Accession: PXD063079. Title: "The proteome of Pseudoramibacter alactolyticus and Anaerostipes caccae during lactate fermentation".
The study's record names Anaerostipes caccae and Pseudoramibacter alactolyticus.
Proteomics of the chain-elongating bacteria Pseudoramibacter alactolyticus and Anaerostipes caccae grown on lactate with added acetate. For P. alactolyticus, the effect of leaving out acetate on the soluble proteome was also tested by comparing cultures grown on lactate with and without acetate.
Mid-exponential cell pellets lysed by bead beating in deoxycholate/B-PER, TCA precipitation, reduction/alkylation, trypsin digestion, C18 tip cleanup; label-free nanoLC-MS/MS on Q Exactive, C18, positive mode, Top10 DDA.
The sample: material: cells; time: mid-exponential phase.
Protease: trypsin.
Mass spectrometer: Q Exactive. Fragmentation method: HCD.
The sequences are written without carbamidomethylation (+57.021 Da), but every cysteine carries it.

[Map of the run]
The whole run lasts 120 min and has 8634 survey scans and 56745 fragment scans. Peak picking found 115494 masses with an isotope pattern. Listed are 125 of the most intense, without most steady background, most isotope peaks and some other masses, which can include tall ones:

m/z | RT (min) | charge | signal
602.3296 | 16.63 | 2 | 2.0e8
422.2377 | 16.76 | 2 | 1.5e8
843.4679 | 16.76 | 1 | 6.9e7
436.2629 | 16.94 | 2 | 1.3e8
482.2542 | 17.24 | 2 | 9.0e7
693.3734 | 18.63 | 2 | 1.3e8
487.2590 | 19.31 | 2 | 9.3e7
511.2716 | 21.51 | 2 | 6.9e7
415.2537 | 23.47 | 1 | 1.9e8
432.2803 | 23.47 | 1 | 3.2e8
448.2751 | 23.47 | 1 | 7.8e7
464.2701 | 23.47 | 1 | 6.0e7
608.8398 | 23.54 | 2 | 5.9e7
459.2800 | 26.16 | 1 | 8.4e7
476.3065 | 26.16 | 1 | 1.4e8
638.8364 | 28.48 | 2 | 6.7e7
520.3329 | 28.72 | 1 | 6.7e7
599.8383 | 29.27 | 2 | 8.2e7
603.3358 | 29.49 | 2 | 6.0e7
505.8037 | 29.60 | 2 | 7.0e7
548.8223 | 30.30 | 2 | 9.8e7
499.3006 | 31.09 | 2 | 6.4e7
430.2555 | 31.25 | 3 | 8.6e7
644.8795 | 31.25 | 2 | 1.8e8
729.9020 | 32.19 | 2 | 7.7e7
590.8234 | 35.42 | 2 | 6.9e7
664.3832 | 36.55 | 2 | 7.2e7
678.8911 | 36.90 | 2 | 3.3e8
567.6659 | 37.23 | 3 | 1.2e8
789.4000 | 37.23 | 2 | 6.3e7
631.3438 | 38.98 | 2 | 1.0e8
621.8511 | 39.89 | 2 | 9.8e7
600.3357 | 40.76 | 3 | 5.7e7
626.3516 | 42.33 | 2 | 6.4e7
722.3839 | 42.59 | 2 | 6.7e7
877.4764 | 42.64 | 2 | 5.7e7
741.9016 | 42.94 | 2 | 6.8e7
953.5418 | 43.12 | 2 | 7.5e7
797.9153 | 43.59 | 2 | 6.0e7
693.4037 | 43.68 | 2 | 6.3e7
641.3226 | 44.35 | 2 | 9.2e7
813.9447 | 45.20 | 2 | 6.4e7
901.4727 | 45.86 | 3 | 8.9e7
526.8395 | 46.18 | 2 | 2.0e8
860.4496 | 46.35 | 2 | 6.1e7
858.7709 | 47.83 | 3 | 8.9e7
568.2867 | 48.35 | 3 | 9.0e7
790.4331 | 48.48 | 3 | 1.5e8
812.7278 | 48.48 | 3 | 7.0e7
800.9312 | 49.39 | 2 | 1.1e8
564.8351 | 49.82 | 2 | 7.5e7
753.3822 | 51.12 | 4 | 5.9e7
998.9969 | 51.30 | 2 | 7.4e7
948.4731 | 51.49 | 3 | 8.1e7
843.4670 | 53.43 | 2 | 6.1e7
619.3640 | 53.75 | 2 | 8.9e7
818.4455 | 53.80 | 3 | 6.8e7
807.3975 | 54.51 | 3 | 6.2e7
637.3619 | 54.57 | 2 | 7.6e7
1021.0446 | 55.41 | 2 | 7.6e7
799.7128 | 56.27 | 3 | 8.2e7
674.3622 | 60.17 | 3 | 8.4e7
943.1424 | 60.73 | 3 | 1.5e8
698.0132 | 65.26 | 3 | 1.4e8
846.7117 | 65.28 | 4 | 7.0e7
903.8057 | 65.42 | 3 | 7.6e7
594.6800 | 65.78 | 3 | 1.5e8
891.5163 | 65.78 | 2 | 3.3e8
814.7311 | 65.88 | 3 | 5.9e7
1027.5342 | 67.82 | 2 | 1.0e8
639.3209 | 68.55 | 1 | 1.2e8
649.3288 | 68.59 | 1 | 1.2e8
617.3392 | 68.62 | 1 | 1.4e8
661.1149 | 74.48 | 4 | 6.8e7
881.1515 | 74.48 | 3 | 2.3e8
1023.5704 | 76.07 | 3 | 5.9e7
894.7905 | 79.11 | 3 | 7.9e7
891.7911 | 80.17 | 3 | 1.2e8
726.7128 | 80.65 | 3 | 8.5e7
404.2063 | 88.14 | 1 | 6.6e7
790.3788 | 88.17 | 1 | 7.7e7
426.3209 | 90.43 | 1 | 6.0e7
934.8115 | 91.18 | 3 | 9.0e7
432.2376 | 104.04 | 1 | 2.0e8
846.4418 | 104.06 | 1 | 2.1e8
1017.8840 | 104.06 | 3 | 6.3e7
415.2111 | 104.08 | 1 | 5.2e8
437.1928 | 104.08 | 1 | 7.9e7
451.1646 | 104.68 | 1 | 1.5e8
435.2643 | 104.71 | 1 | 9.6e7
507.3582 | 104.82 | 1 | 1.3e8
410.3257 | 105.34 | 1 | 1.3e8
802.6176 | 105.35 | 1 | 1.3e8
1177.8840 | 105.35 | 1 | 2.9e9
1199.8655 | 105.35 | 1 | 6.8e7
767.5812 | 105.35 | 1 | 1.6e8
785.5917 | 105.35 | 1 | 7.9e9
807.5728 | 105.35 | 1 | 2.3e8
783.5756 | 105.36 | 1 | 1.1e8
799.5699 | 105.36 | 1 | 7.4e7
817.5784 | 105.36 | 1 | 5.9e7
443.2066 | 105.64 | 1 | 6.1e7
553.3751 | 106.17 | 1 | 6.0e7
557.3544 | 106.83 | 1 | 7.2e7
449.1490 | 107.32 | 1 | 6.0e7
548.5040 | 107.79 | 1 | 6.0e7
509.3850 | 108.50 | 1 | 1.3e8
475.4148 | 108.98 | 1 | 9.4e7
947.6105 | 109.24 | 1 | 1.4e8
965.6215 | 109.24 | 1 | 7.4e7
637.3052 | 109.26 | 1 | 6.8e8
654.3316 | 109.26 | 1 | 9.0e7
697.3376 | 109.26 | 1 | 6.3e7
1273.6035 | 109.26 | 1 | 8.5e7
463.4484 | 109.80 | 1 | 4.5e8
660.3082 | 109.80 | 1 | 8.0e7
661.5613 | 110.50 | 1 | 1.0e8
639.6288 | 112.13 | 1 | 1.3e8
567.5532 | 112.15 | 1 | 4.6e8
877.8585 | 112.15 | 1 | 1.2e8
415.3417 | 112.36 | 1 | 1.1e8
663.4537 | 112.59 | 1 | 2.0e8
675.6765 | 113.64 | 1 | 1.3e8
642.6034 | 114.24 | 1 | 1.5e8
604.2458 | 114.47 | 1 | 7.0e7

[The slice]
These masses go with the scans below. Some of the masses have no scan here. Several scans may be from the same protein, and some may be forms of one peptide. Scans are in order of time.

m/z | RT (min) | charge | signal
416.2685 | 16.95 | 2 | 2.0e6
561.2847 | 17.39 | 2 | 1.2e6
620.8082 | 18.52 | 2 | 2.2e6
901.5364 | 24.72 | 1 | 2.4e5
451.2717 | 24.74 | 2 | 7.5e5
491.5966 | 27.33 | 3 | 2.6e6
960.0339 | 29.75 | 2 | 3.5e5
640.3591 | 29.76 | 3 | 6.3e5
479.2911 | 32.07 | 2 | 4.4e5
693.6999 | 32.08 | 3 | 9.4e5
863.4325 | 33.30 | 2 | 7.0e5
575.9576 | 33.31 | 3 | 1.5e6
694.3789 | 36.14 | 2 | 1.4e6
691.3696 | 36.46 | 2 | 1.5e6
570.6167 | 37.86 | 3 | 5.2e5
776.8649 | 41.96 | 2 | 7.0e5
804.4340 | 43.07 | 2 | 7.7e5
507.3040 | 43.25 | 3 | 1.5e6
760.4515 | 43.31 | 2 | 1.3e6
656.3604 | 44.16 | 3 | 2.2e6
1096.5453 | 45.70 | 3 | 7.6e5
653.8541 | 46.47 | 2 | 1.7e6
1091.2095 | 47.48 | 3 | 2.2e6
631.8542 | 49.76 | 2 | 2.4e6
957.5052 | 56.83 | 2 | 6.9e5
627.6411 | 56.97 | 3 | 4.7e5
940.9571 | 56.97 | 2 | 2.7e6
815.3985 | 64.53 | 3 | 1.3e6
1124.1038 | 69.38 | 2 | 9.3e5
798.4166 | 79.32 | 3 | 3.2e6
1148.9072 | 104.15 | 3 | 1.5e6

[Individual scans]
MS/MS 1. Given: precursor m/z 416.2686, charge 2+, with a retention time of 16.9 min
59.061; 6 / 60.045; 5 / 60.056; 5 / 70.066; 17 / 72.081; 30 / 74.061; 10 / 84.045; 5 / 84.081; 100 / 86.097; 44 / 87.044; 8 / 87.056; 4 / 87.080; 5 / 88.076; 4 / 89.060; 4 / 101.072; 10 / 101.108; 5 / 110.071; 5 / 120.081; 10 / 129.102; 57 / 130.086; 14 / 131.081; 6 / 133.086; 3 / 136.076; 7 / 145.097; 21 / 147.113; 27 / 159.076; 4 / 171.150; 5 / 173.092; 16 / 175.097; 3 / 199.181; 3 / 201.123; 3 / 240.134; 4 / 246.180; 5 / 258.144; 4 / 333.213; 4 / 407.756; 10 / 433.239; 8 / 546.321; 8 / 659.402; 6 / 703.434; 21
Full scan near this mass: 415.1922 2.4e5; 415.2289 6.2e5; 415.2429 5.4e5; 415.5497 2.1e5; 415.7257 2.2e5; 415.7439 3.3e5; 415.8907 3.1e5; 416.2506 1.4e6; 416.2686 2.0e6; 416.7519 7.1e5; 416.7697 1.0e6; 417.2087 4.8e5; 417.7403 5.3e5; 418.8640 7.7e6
Identified fragments: 84.081 (Imm-K-NH3) | 129.102 (y(1)-H2O) | 86.097 (Imm-L/I) | 72.081 (Imm-V) | 147.113 (y(1)) | 703.434 (y(7)) | 130.086 (y(1)-NH3) | 407.756 (p-NH3^2) | 74.061 (Imm-T) | 60.045 (Imm-S) | 101.108 (a(1)) | 246.180 (y(2)) | 333.213 (y(3)) | 240.134 (int GVT-H2O) | 258.144 (int GVT)
Possible peptides:
1. KGVTLSVK [very high]
Protein: NLPA lipoprotein (HMP0721_2055, E6MJ70)

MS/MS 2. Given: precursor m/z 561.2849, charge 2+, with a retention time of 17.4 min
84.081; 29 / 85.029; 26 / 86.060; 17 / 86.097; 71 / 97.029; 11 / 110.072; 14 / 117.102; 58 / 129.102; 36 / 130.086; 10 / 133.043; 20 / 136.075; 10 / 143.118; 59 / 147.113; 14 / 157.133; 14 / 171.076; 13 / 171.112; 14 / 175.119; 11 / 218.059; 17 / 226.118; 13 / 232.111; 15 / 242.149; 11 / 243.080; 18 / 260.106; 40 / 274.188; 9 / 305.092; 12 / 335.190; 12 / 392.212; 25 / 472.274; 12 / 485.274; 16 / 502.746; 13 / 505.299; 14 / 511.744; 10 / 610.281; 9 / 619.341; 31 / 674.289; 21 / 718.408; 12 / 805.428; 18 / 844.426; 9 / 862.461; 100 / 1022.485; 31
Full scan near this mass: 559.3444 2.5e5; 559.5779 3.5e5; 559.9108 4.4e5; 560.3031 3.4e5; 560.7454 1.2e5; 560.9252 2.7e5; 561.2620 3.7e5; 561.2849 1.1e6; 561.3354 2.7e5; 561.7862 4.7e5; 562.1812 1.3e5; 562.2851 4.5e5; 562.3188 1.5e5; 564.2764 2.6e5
Identified fragments: 862.461 (y(9)) | 86.097 (Imm-L/I) | 143.118 (int LG-CO) | 260.106 (b(2)) | 129.102 (y(1)-H2O) | 1022.485 (y(10)) | 619.341 (y(6)) | 84.081 (Imm-K-NH3) | 392.212 (y(4)) | 133.043 (Imm-C(cam)) | 805.428 (y(8)) | 218.059 (int CG) | 232.111 (a(2)) | 171.112 (int LG) | 505.299 (y(5)) | 147.113 (y(1)) | 502.746 (y(10)-H2O^2) | 718.408 (y(7)) | 305.092 (int CGS) | 335.190 (y(3)) | 130.086 (y(1)-NH3) | 511.744 (y(10)^2)
Possible peptides:
1. VCGSVNLGSTK [very high]
Protein: UPF0210 protein HMP0721_0436 (HMP0721_0436, E6MEK3)

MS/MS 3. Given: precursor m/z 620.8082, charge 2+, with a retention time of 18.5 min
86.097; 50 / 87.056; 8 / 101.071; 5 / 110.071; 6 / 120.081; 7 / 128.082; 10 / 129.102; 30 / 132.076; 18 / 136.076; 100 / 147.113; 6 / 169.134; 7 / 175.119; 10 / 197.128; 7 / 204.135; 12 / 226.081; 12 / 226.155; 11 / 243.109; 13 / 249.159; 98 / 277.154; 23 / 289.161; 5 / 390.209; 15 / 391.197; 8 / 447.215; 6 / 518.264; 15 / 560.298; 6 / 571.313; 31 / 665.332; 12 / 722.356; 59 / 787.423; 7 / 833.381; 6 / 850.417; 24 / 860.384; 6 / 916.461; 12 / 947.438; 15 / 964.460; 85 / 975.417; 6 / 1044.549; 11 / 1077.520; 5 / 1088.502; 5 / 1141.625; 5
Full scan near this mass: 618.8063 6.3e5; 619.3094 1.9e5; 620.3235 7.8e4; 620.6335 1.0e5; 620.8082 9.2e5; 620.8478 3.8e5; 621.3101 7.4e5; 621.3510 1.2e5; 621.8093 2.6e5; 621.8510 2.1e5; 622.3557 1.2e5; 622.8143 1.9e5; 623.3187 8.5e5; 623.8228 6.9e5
Identified fragments: 136.076 (Imm-Y) | 249.159 (a(2)) | 964.460 (y(8)) | 722.356 (y(6)) | 86.097 (Imm-L/I) | 850.417 (y(7)) | 277.154 (b(2)) | 947.438 (y(8)-NH3) | 390.209 (y(3)) | 518.264 (y(4)) | 243.109 (int NQ) | 665.332 (y(5)) | 175.119 (y(1)) | 391.197 (b(3)) | 87.056 (Imm-N) | 120.081 (Imm-F) | 101.071 (Imm-Q) | 289.161 (y(2))
Possible peptides:
1. YINQGFQTNR [very high]
Protein: V-type ATP synthase beta chain (atpB, E6MFQ1)

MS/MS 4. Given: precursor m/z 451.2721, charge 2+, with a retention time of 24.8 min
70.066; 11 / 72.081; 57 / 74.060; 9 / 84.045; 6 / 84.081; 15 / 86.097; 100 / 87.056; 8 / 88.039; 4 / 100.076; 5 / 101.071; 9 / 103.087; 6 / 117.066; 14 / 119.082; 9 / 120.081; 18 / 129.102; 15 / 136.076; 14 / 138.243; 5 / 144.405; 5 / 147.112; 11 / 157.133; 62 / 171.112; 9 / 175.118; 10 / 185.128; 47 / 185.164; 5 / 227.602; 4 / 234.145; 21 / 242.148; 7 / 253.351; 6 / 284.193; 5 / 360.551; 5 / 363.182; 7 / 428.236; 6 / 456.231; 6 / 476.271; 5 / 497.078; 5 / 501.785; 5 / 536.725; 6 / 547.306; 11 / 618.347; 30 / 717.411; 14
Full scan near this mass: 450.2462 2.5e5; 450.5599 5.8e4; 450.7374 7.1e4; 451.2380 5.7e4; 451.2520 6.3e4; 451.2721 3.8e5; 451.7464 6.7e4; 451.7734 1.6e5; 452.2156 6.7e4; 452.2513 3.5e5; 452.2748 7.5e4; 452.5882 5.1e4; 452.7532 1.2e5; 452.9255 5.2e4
Identified fragments: 86.097 (Imm-L/I) | 157.133 (a(2)) | 72.081 (Imm-V) | 185.128 (b(2)) | 618.347 (y(6)) | 234.145 (y(2)) | 84.081 (Imm-K-NH3) | 129.102 (y(1)-H2O) | 717.411 (y(7)) | 547.306 (y(5)) | 147.112 (y(1)) | 171.112 (int VA) | 363.182 (y(3)) | 242.148 (int VAA) | 84.045 (Imm-E-H2O) | 284.193 (b(3)) | 476.271 (y(4))
Possible peptides:
1. ALVAALESK [very high]
Protein: NLPA lipoprotein (HMP0721_2055, E6MJ70)

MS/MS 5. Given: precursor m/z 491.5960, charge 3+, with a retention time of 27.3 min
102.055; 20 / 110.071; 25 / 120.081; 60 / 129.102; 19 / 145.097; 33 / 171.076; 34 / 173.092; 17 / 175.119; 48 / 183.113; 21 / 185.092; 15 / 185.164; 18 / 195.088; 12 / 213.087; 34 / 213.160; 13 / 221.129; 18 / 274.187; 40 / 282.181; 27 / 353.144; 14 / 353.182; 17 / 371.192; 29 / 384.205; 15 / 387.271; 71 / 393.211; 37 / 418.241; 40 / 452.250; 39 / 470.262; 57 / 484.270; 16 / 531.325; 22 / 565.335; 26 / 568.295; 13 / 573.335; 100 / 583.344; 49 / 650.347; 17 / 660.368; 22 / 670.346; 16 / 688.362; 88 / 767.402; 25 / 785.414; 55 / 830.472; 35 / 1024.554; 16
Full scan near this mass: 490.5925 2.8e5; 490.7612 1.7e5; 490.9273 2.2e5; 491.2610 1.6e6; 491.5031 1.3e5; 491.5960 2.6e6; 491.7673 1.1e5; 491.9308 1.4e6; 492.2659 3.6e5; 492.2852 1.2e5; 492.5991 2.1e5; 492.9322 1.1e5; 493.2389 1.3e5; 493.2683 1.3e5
Identified fragments: 120.081 (Imm-F) | 175.119 (y(1)) | 418.241 (y(4)) | 830.472 (y(8)) | 145.097 (a(2)) | 110.071 (Imm-H) | 531.325 (y(5)) | 660.368 (y(6)) | 102.055 (Imm-E) | 173.092 (b(2)) | 650.347 (y(12)^2) | 484.270 (y(9)^2) | 1024.554 (y(10)) | 568.295 (y(11)-NH3^2)
Possible peptides:
1. ATFQGHGIELGVSR with an M+1 precursor [very high]
Protein: V-type ATP synthase beta chain (atpB, E6MFQ1)

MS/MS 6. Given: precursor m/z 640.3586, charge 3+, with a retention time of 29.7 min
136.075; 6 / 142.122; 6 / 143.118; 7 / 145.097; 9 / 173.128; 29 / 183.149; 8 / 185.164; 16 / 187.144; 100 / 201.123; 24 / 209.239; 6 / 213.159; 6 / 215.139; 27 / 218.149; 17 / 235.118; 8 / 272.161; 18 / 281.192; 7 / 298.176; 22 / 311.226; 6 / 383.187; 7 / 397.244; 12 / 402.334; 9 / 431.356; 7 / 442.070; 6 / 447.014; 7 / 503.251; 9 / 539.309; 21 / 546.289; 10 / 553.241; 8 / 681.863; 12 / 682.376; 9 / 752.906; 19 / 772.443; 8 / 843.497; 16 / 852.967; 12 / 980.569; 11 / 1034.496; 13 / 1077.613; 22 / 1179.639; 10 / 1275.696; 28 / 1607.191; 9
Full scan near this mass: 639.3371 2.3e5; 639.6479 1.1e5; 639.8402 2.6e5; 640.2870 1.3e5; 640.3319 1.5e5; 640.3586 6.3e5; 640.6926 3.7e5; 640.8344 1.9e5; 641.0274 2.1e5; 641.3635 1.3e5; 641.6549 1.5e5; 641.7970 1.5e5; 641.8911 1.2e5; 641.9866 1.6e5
Identified fragments: 187.144 (a(2)) | 1275.696 (y(12)) | 215.139 (b(2)) | 201.123 (y(2)-NH3) | 1077.613 (y(10)) | 298.176 (b(3)-H2O) | 539.309 (y(10)^2) | 752.906 (y(15)^2) | 272.161 (int TVA) | 218.149 (y(2)) | 843.497 (y(8)) | 397.244 (b(4)-H2O) | 681.863 (y(13)^2) | 852.967 (y(17)^2) | 980.569 (y(9)) | 235.118 (int PH) | 772.443 (y(7))
Possible peptides:
1. TITVAASPTPHAEILAQAK [very high]
Protein: NLPA lipoprotein (HMP0721_2055, E6MJ70)

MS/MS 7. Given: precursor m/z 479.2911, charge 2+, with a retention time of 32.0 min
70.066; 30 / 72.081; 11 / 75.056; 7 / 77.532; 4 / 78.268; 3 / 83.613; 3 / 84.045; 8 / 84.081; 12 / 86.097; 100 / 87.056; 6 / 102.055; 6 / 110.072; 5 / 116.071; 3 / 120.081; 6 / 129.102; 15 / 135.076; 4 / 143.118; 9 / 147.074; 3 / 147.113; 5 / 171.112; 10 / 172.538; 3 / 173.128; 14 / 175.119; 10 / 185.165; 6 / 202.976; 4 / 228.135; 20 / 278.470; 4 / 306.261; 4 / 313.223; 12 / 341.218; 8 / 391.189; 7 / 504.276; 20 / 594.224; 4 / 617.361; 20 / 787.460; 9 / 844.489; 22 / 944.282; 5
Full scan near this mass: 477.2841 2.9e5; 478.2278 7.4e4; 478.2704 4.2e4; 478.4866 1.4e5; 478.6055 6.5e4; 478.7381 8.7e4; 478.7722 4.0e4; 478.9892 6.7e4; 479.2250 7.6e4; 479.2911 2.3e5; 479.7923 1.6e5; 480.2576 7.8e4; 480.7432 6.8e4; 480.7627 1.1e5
Identified fragments: 86.097 (Imm-L/I) | 504.276 (y(4)) | 228.135 (b(2)) | 617.361 (y(5)) | 313.223 (a(3)) | 175.119 (y(1)) | 171.112 (int GI) | 143.118 (a(1)) | 787.460 (y(7)) | 341.218 (b(3)) | 391.189 (y(3))
Possible peptides:
1. K[+42.0106]GIIIDTR [high]
Protein: CoA-transferase family III protein (HMP0721_2032, E6MJ47)

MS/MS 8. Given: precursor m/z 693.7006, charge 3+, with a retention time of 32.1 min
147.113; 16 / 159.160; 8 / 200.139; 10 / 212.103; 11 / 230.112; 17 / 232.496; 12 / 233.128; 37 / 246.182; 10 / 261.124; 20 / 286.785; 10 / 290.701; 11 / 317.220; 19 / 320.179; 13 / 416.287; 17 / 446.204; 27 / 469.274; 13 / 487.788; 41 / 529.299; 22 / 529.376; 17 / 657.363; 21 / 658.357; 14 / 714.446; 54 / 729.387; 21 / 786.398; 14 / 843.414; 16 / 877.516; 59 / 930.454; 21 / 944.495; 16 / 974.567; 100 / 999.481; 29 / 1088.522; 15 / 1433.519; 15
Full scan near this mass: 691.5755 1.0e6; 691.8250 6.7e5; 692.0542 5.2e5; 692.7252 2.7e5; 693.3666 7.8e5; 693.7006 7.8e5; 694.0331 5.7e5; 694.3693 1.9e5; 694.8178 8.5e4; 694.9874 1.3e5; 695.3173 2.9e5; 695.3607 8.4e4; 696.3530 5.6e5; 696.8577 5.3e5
Identified fragments: 974.567 (y(9)) | 877.516 (y(8)) | 714.446 (y(7)) | 487.788 (y(9)^2) | 233.128 (int PY-CO) | 999.481 (b(10)-H2O) | 446.204 (int PYAN) | 529.299 (b(5)) | 657.363 (b(6)) | 930.454 (b(9)) | 261.124 (int PY) | 317.220 (y(3)) | 230.112 (int TQ) | 529.376 (y(5)) | 416.287 (y(4)) | 843.414 (b(8)) | 147.113 (y(1)) | 786.398 (b(7)) | 658.357 (int PYANIV) | 320.179 (b(6)-H2O^2) | 212.103 (int TQ-H2O) | 246.182 (y(2))
Possible peptides:
1. KDALTQEGSSSPYANIVAVK with an M+1 precursor [very high]
Protein: NLPA lipoprotein (HMP0721_2055, E6MJ70)

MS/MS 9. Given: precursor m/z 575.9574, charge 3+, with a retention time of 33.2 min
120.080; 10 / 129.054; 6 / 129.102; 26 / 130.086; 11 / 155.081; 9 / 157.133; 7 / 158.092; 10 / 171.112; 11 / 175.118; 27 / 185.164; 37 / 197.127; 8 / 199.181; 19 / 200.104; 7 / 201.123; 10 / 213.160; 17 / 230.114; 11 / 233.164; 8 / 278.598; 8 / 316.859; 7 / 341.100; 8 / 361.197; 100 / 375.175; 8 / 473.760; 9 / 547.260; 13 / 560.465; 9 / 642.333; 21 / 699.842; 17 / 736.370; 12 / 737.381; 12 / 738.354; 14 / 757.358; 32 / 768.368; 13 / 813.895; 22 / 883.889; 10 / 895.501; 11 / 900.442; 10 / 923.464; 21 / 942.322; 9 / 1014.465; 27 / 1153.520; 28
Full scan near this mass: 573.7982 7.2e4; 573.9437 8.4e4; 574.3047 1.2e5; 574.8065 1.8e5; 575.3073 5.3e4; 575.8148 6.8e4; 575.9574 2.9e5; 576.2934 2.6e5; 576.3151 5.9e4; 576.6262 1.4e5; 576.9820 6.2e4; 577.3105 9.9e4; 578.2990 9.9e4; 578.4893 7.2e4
Identified fragments: 361.197 (y(2)) | 185.164 (a(2)) | 757.358 (y(13)^2) | 1153.520 (y(10)-NH3) | 175.118 (y(1)) | 1014.465 (y(9)) | 813.895 (y(14)^2) | 642.333 (y(11)^2) | 699.842 (y(12)^2) | 213.160 (b(2)) | 547.260 (y(4)) | 158.092 (y(1)-NH3)
Possible peptides:
1. VLDDLRPSAPDADWR [very high]
Protein: Flavodoxin (HMP0721_2385, E6MK49)

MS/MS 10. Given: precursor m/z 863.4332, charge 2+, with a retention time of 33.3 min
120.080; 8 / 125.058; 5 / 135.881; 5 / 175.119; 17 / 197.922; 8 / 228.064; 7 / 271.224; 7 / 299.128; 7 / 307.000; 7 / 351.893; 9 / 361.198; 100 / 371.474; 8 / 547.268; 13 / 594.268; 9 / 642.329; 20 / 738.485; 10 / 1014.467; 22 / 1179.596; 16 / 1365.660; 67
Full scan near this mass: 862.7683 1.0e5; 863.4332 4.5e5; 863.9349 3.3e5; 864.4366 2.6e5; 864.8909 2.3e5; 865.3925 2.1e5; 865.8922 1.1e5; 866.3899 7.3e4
The same neutral mass as scan 9, at another charge and at about the same time. Shared peaks include scan 9's y(1), y(2), y(4), y(9) and y(11)^2.
Identified fragments: 361.198 (y(2)) | 1365.660 (b(13)) | 1014.467 (y(9)) | 642.329 (y(11)^2) | 175.119 (y(1)) | 1179.596 (b(11)) | 547.268 (y(4))
Possible peptides:
1. VLDDLRPSAPDADWR [high]
Protein: Flavodoxin (HMP0721_2385, E6MK49)

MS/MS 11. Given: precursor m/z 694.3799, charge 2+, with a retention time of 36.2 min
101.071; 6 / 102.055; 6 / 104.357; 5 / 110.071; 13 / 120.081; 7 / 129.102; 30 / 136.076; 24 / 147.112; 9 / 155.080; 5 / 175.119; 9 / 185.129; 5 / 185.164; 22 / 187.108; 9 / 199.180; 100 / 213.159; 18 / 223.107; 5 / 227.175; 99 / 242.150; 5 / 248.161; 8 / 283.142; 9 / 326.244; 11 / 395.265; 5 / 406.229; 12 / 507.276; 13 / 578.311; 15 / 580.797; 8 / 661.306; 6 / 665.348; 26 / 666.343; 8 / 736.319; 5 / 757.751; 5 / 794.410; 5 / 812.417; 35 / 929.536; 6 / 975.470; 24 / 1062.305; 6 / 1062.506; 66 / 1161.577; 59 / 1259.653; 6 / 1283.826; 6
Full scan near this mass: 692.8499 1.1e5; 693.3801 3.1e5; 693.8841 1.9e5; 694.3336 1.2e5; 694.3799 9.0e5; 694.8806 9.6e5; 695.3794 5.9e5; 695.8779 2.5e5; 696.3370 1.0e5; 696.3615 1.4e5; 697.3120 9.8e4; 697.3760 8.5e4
Identified fragments: 199.180 (a(2)) | 227.175 (b(2)) | 1062.506 (y(10)) | 1161.577 (y(11)) | 812.417 (y(8)) | 129.102 (y(1)-H2O) | 665.348 (y(7)) | 136.076 (Imm-Y) | 975.470 (y(9)) | 185.164 (int LV-CO) | 213.159 (int LV) | 578.311 (y(6)) | 507.276 (y(5)) | 406.229 (y(4)) | 326.244 (b(3)) | 187.108 (int VS) | 147.112 (y(1)) | 248.161 (y(2)) | 120.081 (Imm-F) | 794.410 (y(8)-H2O) | 395.265 (b(4)-H2O)
Possible peptides:
1. ILVSYFSATGTTK [very high]
Protein: Flavodoxin (HMP0721_2385, E6MK49)

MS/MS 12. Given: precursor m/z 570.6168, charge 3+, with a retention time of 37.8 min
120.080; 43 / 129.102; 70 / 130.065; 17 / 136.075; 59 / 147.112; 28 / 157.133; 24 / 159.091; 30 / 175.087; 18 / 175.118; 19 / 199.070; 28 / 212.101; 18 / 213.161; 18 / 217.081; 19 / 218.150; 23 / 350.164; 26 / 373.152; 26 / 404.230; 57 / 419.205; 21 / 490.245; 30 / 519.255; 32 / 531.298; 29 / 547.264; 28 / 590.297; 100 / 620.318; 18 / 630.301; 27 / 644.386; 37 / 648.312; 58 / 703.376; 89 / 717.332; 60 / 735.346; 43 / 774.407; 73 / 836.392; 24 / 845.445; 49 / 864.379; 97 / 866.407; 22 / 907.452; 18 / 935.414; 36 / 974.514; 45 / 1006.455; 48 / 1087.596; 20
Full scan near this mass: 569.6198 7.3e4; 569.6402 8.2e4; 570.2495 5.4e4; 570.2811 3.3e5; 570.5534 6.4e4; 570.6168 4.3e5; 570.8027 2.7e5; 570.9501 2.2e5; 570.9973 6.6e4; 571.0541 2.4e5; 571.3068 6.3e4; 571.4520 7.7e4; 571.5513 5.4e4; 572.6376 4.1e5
Identified fragments: 590.297 (y(5)) | 864.379 (b(8)) | 703.376 (y(6)) | 774.407 (y(7)) | 129.102 (y(1)-H2O) | 717.332 (b(7)-H2O) | 648.312 (b(6)) | 404.230 (y(3)) | 845.445 (y(8)) | 1006.455 (b(10)) | 120.080 (Imm-F) | 735.346 (b(7)) | 935.414 (b(9)) | 519.255 (y(4)) | 490.245 (b(4)) | 159.091 (Imm-W) | 199.070 (int SE-H2O) | 547.264 (b(5)) | 147.112 (y(1)) | 630.301 (b(6)-H2O) | 373.152 (int ADW) | 836.392 (a(8)) | 218.150 (y(2)) | 419.205 (b(3)) | 217.081 (int SE) | 620.318 (a(6))
Possible peptides:
1. RFDAGTSEAALADWAK with an M+1 precursor [very high]
Protein: Flavodoxin (HMP0721_2385, E6MK49)

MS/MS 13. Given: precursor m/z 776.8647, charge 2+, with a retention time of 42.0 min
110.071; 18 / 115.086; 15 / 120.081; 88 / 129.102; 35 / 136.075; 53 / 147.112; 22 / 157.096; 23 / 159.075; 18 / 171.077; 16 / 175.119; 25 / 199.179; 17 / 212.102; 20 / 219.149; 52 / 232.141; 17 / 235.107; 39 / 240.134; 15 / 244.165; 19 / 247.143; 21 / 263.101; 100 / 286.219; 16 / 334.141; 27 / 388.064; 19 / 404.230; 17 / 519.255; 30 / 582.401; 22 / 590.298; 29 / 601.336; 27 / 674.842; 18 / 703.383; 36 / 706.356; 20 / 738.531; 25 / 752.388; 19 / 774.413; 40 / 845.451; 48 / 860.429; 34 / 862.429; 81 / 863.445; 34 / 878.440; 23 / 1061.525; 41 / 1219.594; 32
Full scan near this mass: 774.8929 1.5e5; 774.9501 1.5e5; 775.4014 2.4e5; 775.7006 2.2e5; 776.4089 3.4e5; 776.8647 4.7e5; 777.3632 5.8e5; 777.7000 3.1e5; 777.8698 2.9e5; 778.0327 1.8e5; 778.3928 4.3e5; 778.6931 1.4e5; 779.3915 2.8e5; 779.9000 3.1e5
Identified fragments: 263.101 (b(2)) | 120.081 (Imm-F) | 845.451 (y(8)) | 1061.525 (y(10)) | 774.413 (y(7)) | 235.107 (a(2)) | 703.383 (y(6)) | 129.102 (y(1)-H2O) | 1219.594 (y(12)) | 519.255 (y(4)) | 590.298 (y(5)) | 334.141 (b(3)) | 147.112 (y(1)) | 159.075 (int GT) | 404.230 (y(3))
Possible peptides:
1. FDAGTSEAALADWAK [very high]
Protein: Flavodoxin (HMP0721_2385, E6MK49)

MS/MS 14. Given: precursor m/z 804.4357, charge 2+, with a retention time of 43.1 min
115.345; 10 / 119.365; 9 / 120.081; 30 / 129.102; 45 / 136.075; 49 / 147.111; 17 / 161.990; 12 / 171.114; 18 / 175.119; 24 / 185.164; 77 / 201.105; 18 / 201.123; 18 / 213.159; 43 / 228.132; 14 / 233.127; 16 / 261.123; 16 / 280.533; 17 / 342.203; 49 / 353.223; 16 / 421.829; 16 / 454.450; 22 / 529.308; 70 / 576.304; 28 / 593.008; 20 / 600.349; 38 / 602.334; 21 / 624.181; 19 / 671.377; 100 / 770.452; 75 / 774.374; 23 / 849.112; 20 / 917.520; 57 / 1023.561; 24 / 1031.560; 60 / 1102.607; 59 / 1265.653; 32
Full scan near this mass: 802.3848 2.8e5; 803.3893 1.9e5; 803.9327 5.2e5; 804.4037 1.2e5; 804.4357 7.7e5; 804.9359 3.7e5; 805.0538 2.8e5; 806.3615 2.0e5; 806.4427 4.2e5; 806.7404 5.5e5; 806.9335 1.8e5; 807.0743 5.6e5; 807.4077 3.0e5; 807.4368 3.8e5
Identified fragments: 671.377 (y(7)) | 185.164 (a(2)) | 770.452 (y(8)) | 529.308 (y(5)) | 1031.560 (y(10)) | 1102.607 (y(11)) | 917.520 (y(9)) | 342.203 (b(3)) | 136.075 (Imm-Y) | 213.159 (b(2)) | 600.349 (y(6)) | 1265.653 (y(12)) | 120.081 (Imm-F) | 576.304 (b(5)) | 175.119 (y(1)) | 201.123 (int IS) | 171.114 (int VA)
Possible peptides:
1. VIEYANFVAAPISGR with an M+1 precursor [very high]
Protein: CoA-transferase family III protein (HMP0721_2032, E6MJ47)

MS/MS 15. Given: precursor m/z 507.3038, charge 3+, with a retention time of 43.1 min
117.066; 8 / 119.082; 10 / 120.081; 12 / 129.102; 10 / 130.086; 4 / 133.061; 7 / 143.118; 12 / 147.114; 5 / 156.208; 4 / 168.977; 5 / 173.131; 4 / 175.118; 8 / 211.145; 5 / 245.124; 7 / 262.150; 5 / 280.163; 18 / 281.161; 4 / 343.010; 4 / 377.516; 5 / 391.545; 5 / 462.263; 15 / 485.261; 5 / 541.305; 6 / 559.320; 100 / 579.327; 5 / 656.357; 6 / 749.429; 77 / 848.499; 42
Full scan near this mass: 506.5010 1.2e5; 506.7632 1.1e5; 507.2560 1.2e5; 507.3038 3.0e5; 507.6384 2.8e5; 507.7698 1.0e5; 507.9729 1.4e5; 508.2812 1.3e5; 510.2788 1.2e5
Identified fragments: 559.320 (y(5)) | 749.429 (b(7)) | 848.499 (b(8)) | 280.163 (y(5)^2) | 462.263 (y(4)) | 143.118 (a(2)) | 175.118 (y(1)) | 245.124 (y(2)-NH3) | 541.305 (y(5)-H2O) | 211.145 (int PI) | 262.150 (y(2))
Possible peptides:
1. GIRPPIDVLPSLSR [high]
Protein: V-type ATP synthase beta chain (atpB, E6MFQ1)

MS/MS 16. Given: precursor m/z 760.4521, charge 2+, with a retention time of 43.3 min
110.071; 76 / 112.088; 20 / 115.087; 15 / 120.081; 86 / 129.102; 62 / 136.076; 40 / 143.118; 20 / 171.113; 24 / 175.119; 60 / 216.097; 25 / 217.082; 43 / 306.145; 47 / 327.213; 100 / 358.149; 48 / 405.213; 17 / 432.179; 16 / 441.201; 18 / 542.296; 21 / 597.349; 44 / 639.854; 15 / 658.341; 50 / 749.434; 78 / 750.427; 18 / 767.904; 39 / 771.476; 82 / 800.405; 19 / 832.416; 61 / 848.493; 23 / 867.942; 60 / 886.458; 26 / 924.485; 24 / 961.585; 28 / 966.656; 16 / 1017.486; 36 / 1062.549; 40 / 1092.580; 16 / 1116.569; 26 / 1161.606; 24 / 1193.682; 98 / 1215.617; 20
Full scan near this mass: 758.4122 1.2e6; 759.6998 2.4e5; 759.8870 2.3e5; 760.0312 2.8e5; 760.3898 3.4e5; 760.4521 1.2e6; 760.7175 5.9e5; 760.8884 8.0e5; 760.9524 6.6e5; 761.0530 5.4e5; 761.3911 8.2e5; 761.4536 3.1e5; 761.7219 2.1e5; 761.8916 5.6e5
Same neutral mass as scan 15, in a different charge state and at about the same time. Shared peaks include scan 15's b(7), b(8) and y(1).
Identified fragments: 327.213 (b(3)) | 1193.682 (y(11)) | 771.476 (y(7)) | 749.434 (b(7)) | 175.119 (y(1)) | 597.349 (y(11)^2) | 961.585 (b(9)) | 171.113 (b(2)) | 848.493 (b(8)) | 542.296 (y(5)-NH3) | 112.088 (Imm-R-NH3) | 143.118 (a(2))
Possible peptides:
1. GIRPPIDVLPSLSR [high]
Protein: V-type ATP synthase beta chain (atpB, E6MFQ1)

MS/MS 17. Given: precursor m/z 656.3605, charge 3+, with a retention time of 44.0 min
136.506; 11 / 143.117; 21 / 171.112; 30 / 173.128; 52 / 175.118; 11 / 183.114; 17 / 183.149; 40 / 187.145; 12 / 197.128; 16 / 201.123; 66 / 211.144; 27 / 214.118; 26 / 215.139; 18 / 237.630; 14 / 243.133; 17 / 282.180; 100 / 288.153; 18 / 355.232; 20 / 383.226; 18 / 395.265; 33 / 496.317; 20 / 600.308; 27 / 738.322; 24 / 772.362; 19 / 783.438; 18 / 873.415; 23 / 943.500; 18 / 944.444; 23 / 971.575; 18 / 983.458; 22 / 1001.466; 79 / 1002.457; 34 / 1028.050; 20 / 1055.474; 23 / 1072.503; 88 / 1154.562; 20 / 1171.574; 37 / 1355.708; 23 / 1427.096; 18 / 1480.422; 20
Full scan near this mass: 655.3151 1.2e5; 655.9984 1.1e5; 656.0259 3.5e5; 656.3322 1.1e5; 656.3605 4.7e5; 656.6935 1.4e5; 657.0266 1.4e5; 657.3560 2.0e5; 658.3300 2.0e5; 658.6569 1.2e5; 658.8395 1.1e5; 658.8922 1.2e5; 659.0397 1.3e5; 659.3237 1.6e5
Identified fragments: 282.180 (b(3)-H2O) | 1072.503 (y(11)) | 1001.466 (y(10)) | 201.123 (b(2)) | 173.128 (a(2)) | 183.149 (int PI-CO) | 1171.574 (y(12)) | 395.265 (int PIAL) | 171.112 (int VA) | 211.144 (int PI) | 600.308 (y(5)) | 1355.708 (y(14)) | 873.415 (y(8)) | 1055.474 (y(11)-NH3) | 944.444 (y(9)) | 983.458 (y(10)-H2O) | 143.117 (int VA-CO) | 1154.562 (y(12)-NH3) | 355.232 (int ALVA) | 772.362 (y(7)) | 288.153 (int SVT) | 383.226 (b(4)-H2O) | 183.114 (b(2)-H2O)
Possible peptides:
1. LSVTPIALVAGATGDTNHTK with an M+1 precursor [high]
Protein: UPF0210 protein HMP0721_0436 (HMP0721_0436, E6MEK3)

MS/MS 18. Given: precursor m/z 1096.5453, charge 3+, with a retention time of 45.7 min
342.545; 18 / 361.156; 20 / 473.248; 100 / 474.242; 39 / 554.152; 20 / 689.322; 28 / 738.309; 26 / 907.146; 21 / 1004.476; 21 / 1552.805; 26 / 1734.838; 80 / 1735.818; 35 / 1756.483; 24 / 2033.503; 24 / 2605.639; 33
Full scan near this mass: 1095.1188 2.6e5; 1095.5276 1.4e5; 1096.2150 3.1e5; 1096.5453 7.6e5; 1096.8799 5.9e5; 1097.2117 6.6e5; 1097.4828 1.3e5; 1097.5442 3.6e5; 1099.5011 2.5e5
Identified fragments: 473.248 (y(4)) | 1734.838 (y(15)) | 474.242 (b(5)) | 689.322 (y(6)) | 1552.805 (b(16)) | 361.156 (b(4))
Possible peptides:
1. M[+15.9949]AAAIGADTKPIEPAVPYTAADLQWTDPNSR with an M+1 precursor [low]
Protein: Flavodoxin (HMP0721_2385, E6MK49), if the peptide is right

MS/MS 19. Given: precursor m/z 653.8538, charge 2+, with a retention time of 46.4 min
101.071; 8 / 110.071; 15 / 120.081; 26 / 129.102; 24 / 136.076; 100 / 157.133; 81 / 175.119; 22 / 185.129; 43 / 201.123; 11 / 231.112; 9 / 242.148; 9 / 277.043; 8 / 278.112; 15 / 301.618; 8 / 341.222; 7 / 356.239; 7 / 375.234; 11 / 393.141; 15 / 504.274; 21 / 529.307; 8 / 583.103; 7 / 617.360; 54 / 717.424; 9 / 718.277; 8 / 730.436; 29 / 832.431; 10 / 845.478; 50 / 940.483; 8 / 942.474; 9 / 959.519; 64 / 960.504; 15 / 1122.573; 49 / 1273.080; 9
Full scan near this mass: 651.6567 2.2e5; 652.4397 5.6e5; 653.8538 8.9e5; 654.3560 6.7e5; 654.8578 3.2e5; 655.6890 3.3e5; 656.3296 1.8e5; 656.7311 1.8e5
Identified fragments: 136.076 (Imm-Y) | 157.133 (a(2)) | 959.519 (y(8)) | 617.360 (y(5)) | 845.478 (y(7)) | 1122.573 (y(9)) | 185.129 (b(2)) | 730.436 (y(6)) | 175.119 (y(1)) | 504.274 (y(4)) | 393.141 (int YND) | 278.112 (int YN) | 375.234 (y(3)) | 201.123 (int TV) | 942.474 (y(8)-NH3)
Possible peptides:
1. ALYNDILETVR [very high]
Protein: UPF0210 protein HMP0721_0436 (HMP0721_0436, E6MEK3)

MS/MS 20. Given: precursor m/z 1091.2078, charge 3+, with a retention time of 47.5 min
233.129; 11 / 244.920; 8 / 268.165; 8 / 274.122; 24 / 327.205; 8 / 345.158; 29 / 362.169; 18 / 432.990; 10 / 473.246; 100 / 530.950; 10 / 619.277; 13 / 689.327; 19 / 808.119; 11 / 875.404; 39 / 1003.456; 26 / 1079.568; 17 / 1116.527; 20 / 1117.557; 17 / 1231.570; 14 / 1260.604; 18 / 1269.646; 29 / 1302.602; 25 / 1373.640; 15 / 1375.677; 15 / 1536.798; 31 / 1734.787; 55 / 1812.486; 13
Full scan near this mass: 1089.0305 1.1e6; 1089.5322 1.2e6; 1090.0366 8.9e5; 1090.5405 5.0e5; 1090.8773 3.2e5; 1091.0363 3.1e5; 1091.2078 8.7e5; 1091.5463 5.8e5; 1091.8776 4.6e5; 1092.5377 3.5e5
Identified fragments: 473.246 (y(4)) | 1734.787 (y(15)) | 875.404 (y(7)) | 1536.798 (b(16)) | 1269.646 (b(13)) | 345.158 (b(4)) | 1003.456 (y(8)) | 1302.602 (y(11)) | 274.122 (b(3)) | 1116.527 (y(9)) | 689.327 (y(6)) | 362.169 (int PYT) | 1373.640 (y(12)) | 1231.570 (y(10)) | 268.165 (int PAV) | 327.205 (int TKP)
Possible peptides:
1. MAAAIGADTKPIEPAVPYTAADLQWTDPNSR with an M+1 precursor [high]
Protein: Flavodoxin (HMP0721_2385, E6MK49)

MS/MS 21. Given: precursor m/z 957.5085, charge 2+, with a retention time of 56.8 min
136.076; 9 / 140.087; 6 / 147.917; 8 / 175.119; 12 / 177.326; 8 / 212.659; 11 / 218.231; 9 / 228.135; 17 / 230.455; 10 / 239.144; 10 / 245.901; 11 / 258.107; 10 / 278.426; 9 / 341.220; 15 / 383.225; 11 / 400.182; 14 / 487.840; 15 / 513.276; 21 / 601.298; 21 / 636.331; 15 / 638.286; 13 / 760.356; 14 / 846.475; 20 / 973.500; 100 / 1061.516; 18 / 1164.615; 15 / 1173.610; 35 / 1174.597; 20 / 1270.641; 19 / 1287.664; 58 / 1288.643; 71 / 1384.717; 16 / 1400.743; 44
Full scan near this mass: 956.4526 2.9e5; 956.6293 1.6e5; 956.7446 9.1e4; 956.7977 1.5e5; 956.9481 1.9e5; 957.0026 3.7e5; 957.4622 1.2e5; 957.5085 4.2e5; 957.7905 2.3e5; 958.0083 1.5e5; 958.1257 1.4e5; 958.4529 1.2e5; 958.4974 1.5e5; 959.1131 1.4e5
Identified fragments: 973.500 (y(9)) | 1287.664 (y(12)) | 1400.743 (y(13)) | 1173.610 (y(11)) | 513.276 (b(5)) | 1270.641 (y(12)-NH3) | 228.135 (int LN) | 341.220 (int LNL) | 400.182 (b(4)) | 175.119 (y(1))
Possible peptides:
1. GDLNLINSLPEALASTER with an M+1 precursor [high]
Protein: UPF0210 protein HMP0721_0436 (HMP0721_0436, E6MEK3)

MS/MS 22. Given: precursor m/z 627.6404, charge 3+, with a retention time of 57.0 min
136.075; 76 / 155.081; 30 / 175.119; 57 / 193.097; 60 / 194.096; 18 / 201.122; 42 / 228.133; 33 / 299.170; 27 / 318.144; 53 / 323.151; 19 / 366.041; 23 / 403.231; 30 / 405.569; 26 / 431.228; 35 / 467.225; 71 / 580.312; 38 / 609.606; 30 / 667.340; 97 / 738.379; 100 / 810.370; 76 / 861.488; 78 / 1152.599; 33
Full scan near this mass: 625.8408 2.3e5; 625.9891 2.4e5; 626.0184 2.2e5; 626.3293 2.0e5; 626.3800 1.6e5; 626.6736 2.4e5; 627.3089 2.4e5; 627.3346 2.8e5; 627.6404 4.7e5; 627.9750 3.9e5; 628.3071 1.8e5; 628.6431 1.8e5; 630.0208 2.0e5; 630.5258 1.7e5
Identified fragments: 738.379 (y(6)) | 667.340 (y(5)) | 136.075 (Imm-Y) | 467.225 (y(3)) | 193.097 (a(2)) | 175.119 (y(1)) | 318.144 (b(3)) | 201.122 (int SL) | 580.312 (y(4)) | 431.228 (int PGYL) | 155.081 (int PG)
Possible peptides:
1. GYPGYLYTDLASLYER [high]
Protein: V-type ATP synthase beta chain (atpB, E6MFQ1)

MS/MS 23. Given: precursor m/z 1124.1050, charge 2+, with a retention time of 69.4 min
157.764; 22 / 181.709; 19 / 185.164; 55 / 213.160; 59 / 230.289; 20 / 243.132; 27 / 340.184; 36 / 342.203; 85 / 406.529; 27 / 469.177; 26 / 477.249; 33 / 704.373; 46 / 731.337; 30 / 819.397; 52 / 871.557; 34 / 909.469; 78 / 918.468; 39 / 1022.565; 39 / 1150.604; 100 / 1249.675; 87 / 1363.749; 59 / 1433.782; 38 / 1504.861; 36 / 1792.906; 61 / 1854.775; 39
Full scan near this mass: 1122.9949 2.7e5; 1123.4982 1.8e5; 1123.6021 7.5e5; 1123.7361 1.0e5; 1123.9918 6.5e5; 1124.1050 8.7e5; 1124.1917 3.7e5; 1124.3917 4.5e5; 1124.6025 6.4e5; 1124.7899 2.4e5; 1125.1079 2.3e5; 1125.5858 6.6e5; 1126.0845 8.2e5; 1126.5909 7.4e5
Identified fragments: 1150.604 (y(10)) | 1249.675 (y(11)) | 342.203 (b(3)) | 909.469 (y(8)) | 213.160 (b(2)) | 185.164 (a(2)) | 1022.565 (y(9)) | 1433.782 (y(13)) | 1504.861 (y(14)) | 243.132 (int LE)
Possible peptides:
1. VLEIDGDAALVQLFETSQGLK with an M+1 precursor [high]
Protein: V-type ATP synthase beta chain (atpB, E6MFQ1)

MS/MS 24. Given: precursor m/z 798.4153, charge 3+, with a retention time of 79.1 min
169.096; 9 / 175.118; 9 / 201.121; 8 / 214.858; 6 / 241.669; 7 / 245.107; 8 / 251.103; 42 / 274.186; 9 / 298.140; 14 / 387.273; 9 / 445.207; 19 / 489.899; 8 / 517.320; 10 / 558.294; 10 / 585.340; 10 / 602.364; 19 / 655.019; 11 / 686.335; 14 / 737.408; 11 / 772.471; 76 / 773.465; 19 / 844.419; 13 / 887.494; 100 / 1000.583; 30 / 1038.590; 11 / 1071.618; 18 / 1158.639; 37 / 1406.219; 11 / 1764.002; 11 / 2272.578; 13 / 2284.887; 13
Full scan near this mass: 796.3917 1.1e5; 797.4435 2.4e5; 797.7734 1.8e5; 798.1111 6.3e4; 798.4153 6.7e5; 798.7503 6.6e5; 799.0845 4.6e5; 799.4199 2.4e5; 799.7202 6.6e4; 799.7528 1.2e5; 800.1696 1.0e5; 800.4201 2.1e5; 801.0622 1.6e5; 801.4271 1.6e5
Identified fragments: 887.494 (y(8)) | 772.471 (y(7)) | 251.103 (a(2)) | 1158.639 (y(11)) | 1000.583 (y(9)) | 445.207 (int PAEF) | 602.364 (y(5)) | 1071.618 (y(10)) | 298.140 (int PAE) | 585.340 (y(5)-NH3) | 558.294 (int PAEFI) | 387.273 (y(3)) | 169.096 (int PA) | 274.186 (y(2)) | 175.118 (y(1))
Possible peptides:
1. DYPAEFIQTGISAIDGLNTLVR [high]
Protein: V-type ATP synthase beta chain (atpB, E6MFQ1)

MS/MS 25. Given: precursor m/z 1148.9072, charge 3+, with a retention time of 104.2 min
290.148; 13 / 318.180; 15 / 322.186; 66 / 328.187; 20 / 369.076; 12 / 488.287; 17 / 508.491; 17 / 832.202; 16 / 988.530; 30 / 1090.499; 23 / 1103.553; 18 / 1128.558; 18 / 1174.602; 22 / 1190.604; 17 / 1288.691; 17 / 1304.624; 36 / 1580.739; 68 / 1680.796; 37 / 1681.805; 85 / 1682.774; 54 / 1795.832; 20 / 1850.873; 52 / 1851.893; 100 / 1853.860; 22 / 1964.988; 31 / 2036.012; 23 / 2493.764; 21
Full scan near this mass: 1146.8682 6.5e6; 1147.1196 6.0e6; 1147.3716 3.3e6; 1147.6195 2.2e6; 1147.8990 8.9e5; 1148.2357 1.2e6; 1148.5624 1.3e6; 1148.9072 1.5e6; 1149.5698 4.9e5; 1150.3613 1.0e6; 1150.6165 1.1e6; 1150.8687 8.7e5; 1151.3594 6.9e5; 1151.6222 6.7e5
Identified fragments: 1681.805 (y(13) 13C) | 322.186 (y(2)) | 1850.873 (y(15)) | 1680.796 (y(13)) | 988.530 (y(7)) | 1090.499 (b(10)) | 1174.602 (y(9)) | 328.187 (b(3)) | 1103.553 (y(8)) | 318.180 (int FAV) | 290.148 (int FAA)
Possible peptides:
1. VLDNSEDFAVVFAAIGITFEEADYFIKDFR with an M+3 precursor [high]
Protein: V-type ATP synthase beta chain (atpB, E6MFQ1)

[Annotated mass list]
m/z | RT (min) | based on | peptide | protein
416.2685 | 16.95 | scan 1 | KGVTLSVK | NLPA lipoprotein (E6MJ70)
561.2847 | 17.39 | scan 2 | VCGSVNLGSTK | UPF0210 protein HMP0721_0436 (E6MEK3)
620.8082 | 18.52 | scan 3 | YINQGFQTNR | atpB
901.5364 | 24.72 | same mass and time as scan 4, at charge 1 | ALVAALESK | NLPA lipoprotein (E6MJ70)
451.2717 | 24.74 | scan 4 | ALVAALESK | NLPA lipoprotein (E6MJ70)
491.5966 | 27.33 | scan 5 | ATFQGHGIELGVSR with an M+1 precursor | atpB
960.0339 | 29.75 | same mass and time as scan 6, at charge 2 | TITVAASPTPHAEILAQAK | NLPA lipoprotein (E6MJ70)
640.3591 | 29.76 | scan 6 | TITVAASPTPHAEILAQAK | NLPA lipoprotein (E6MJ70)
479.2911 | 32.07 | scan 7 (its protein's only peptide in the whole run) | K[+42.0106]GIIIDTR | CoA-transferase family III protein (E6MJ47) (rests on one peptide)
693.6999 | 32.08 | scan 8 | KDALTQEGSSSPYANIVAVK with an M+1 precursor | NLPA lipoprotein (E6MJ70)
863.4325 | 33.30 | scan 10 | VLDDLRPSAPDADWR | Flavodoxin (E6MK49)
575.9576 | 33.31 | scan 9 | VLDDLRPSAPDADWR | Flavodoxin (E6MK49)
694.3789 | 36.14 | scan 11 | ILVSYFSATGTTK | Flavodoxin (E6MK49)
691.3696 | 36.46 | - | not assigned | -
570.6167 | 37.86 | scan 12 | RFDAGTSEAALADWAK with an M+1 precursor | Flavodoxin (E6MK49)
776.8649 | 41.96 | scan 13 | FDAGTSEAALADWAK | Flavodoxin (E6MK49)
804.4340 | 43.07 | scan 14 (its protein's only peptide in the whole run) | VIEYANFVAAPISGR with an M+1 precursor | CoA-transferase family III protein (E6MJ47) (rests on one peptide)
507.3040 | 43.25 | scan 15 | GIRPPIDVLPSLSR | atpB
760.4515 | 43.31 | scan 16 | GIRPPIDVLPSLSR | atpB
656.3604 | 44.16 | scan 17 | LSVTPIALVAGATGDTNHTK with an M+1 precursor | UPF0210 protein HMP0721_0436 (E6MEK3)
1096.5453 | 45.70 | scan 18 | M[+15.9949]AAAIGADTKPIEPAVPYTAADLQWTDPNSR with an M+1 precursor (uncertain) | Flavodoxin (E6MK49), if the peptide is right
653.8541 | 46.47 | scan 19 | ALYNDILETVR | UPF0210 protein HMP0721_0436 (E6MEK3)
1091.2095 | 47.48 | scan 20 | MAAAIGADTKPIEPAVPYTAADLQWTDPNSR with an M+1 precursor | Flavodoxin (E6MK49)
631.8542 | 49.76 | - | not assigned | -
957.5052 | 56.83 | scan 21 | GDLNLINSLPEALASTER with an M+1 precursor | UPF0210 protein HMP0721_0436 (E6MEK3)
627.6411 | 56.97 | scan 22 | GYPGYLYTDLASLYER | atpB
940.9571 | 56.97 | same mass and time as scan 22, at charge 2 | GYPGYLYTDLASLYER | atpB
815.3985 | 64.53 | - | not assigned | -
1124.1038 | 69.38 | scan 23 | VLEIDGDAALVQLFETSQGLK with an M+1 precursor | atpB
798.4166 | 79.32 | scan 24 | DYPAEFIQTGISAIDGLNTLVR | atpB
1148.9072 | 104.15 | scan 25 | VLDNSEDFAVVFAAIGITFEEADYFIKDFR with an M+3 precursor | atpB

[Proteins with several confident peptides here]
- Scans 1, 4, 6 and 8: 4 peptides of NLPA lipoprotein (HMP0721_2055, E6MJ70). These scans cover residues 117-136, 147-155, 193-211 and 217-224 of its 288 residues.
- Scans 2, 17, 19 and 21: 4 peptides of UPF0210 protein HMP0721_0436 (HMP0721_0436, E6MEK3). These scans cover residues 2-12, 76-95 and 126-154 of its 452 residues.
- Scans 3, 5, 15, 16, 22, 23, 24 and 25: 7 peptides of V-type ATP synthase beta chain (atpB, E6MFQ1). These scans cover residues 44-64, 70-83, 122-143, 170-199, 272-287, 337-350 and 412-421 of its 464 residues.
- Scans 7 and 14: 2 peptides of CoA-transferase family III protein (HMP0721_2032, E6MJ47). These scans cover residues 19-33 and 80-87 of its 409 residues.
- Scans 9, 10, 11, 12, 13 and 20: 5 peptides of Flavodoxin (HMP0721_2385, E6MK49). These scans cover residues 4-16, 22-52, 122-136 and 140-155 of its 159 residues. Scan 18 may belong here too.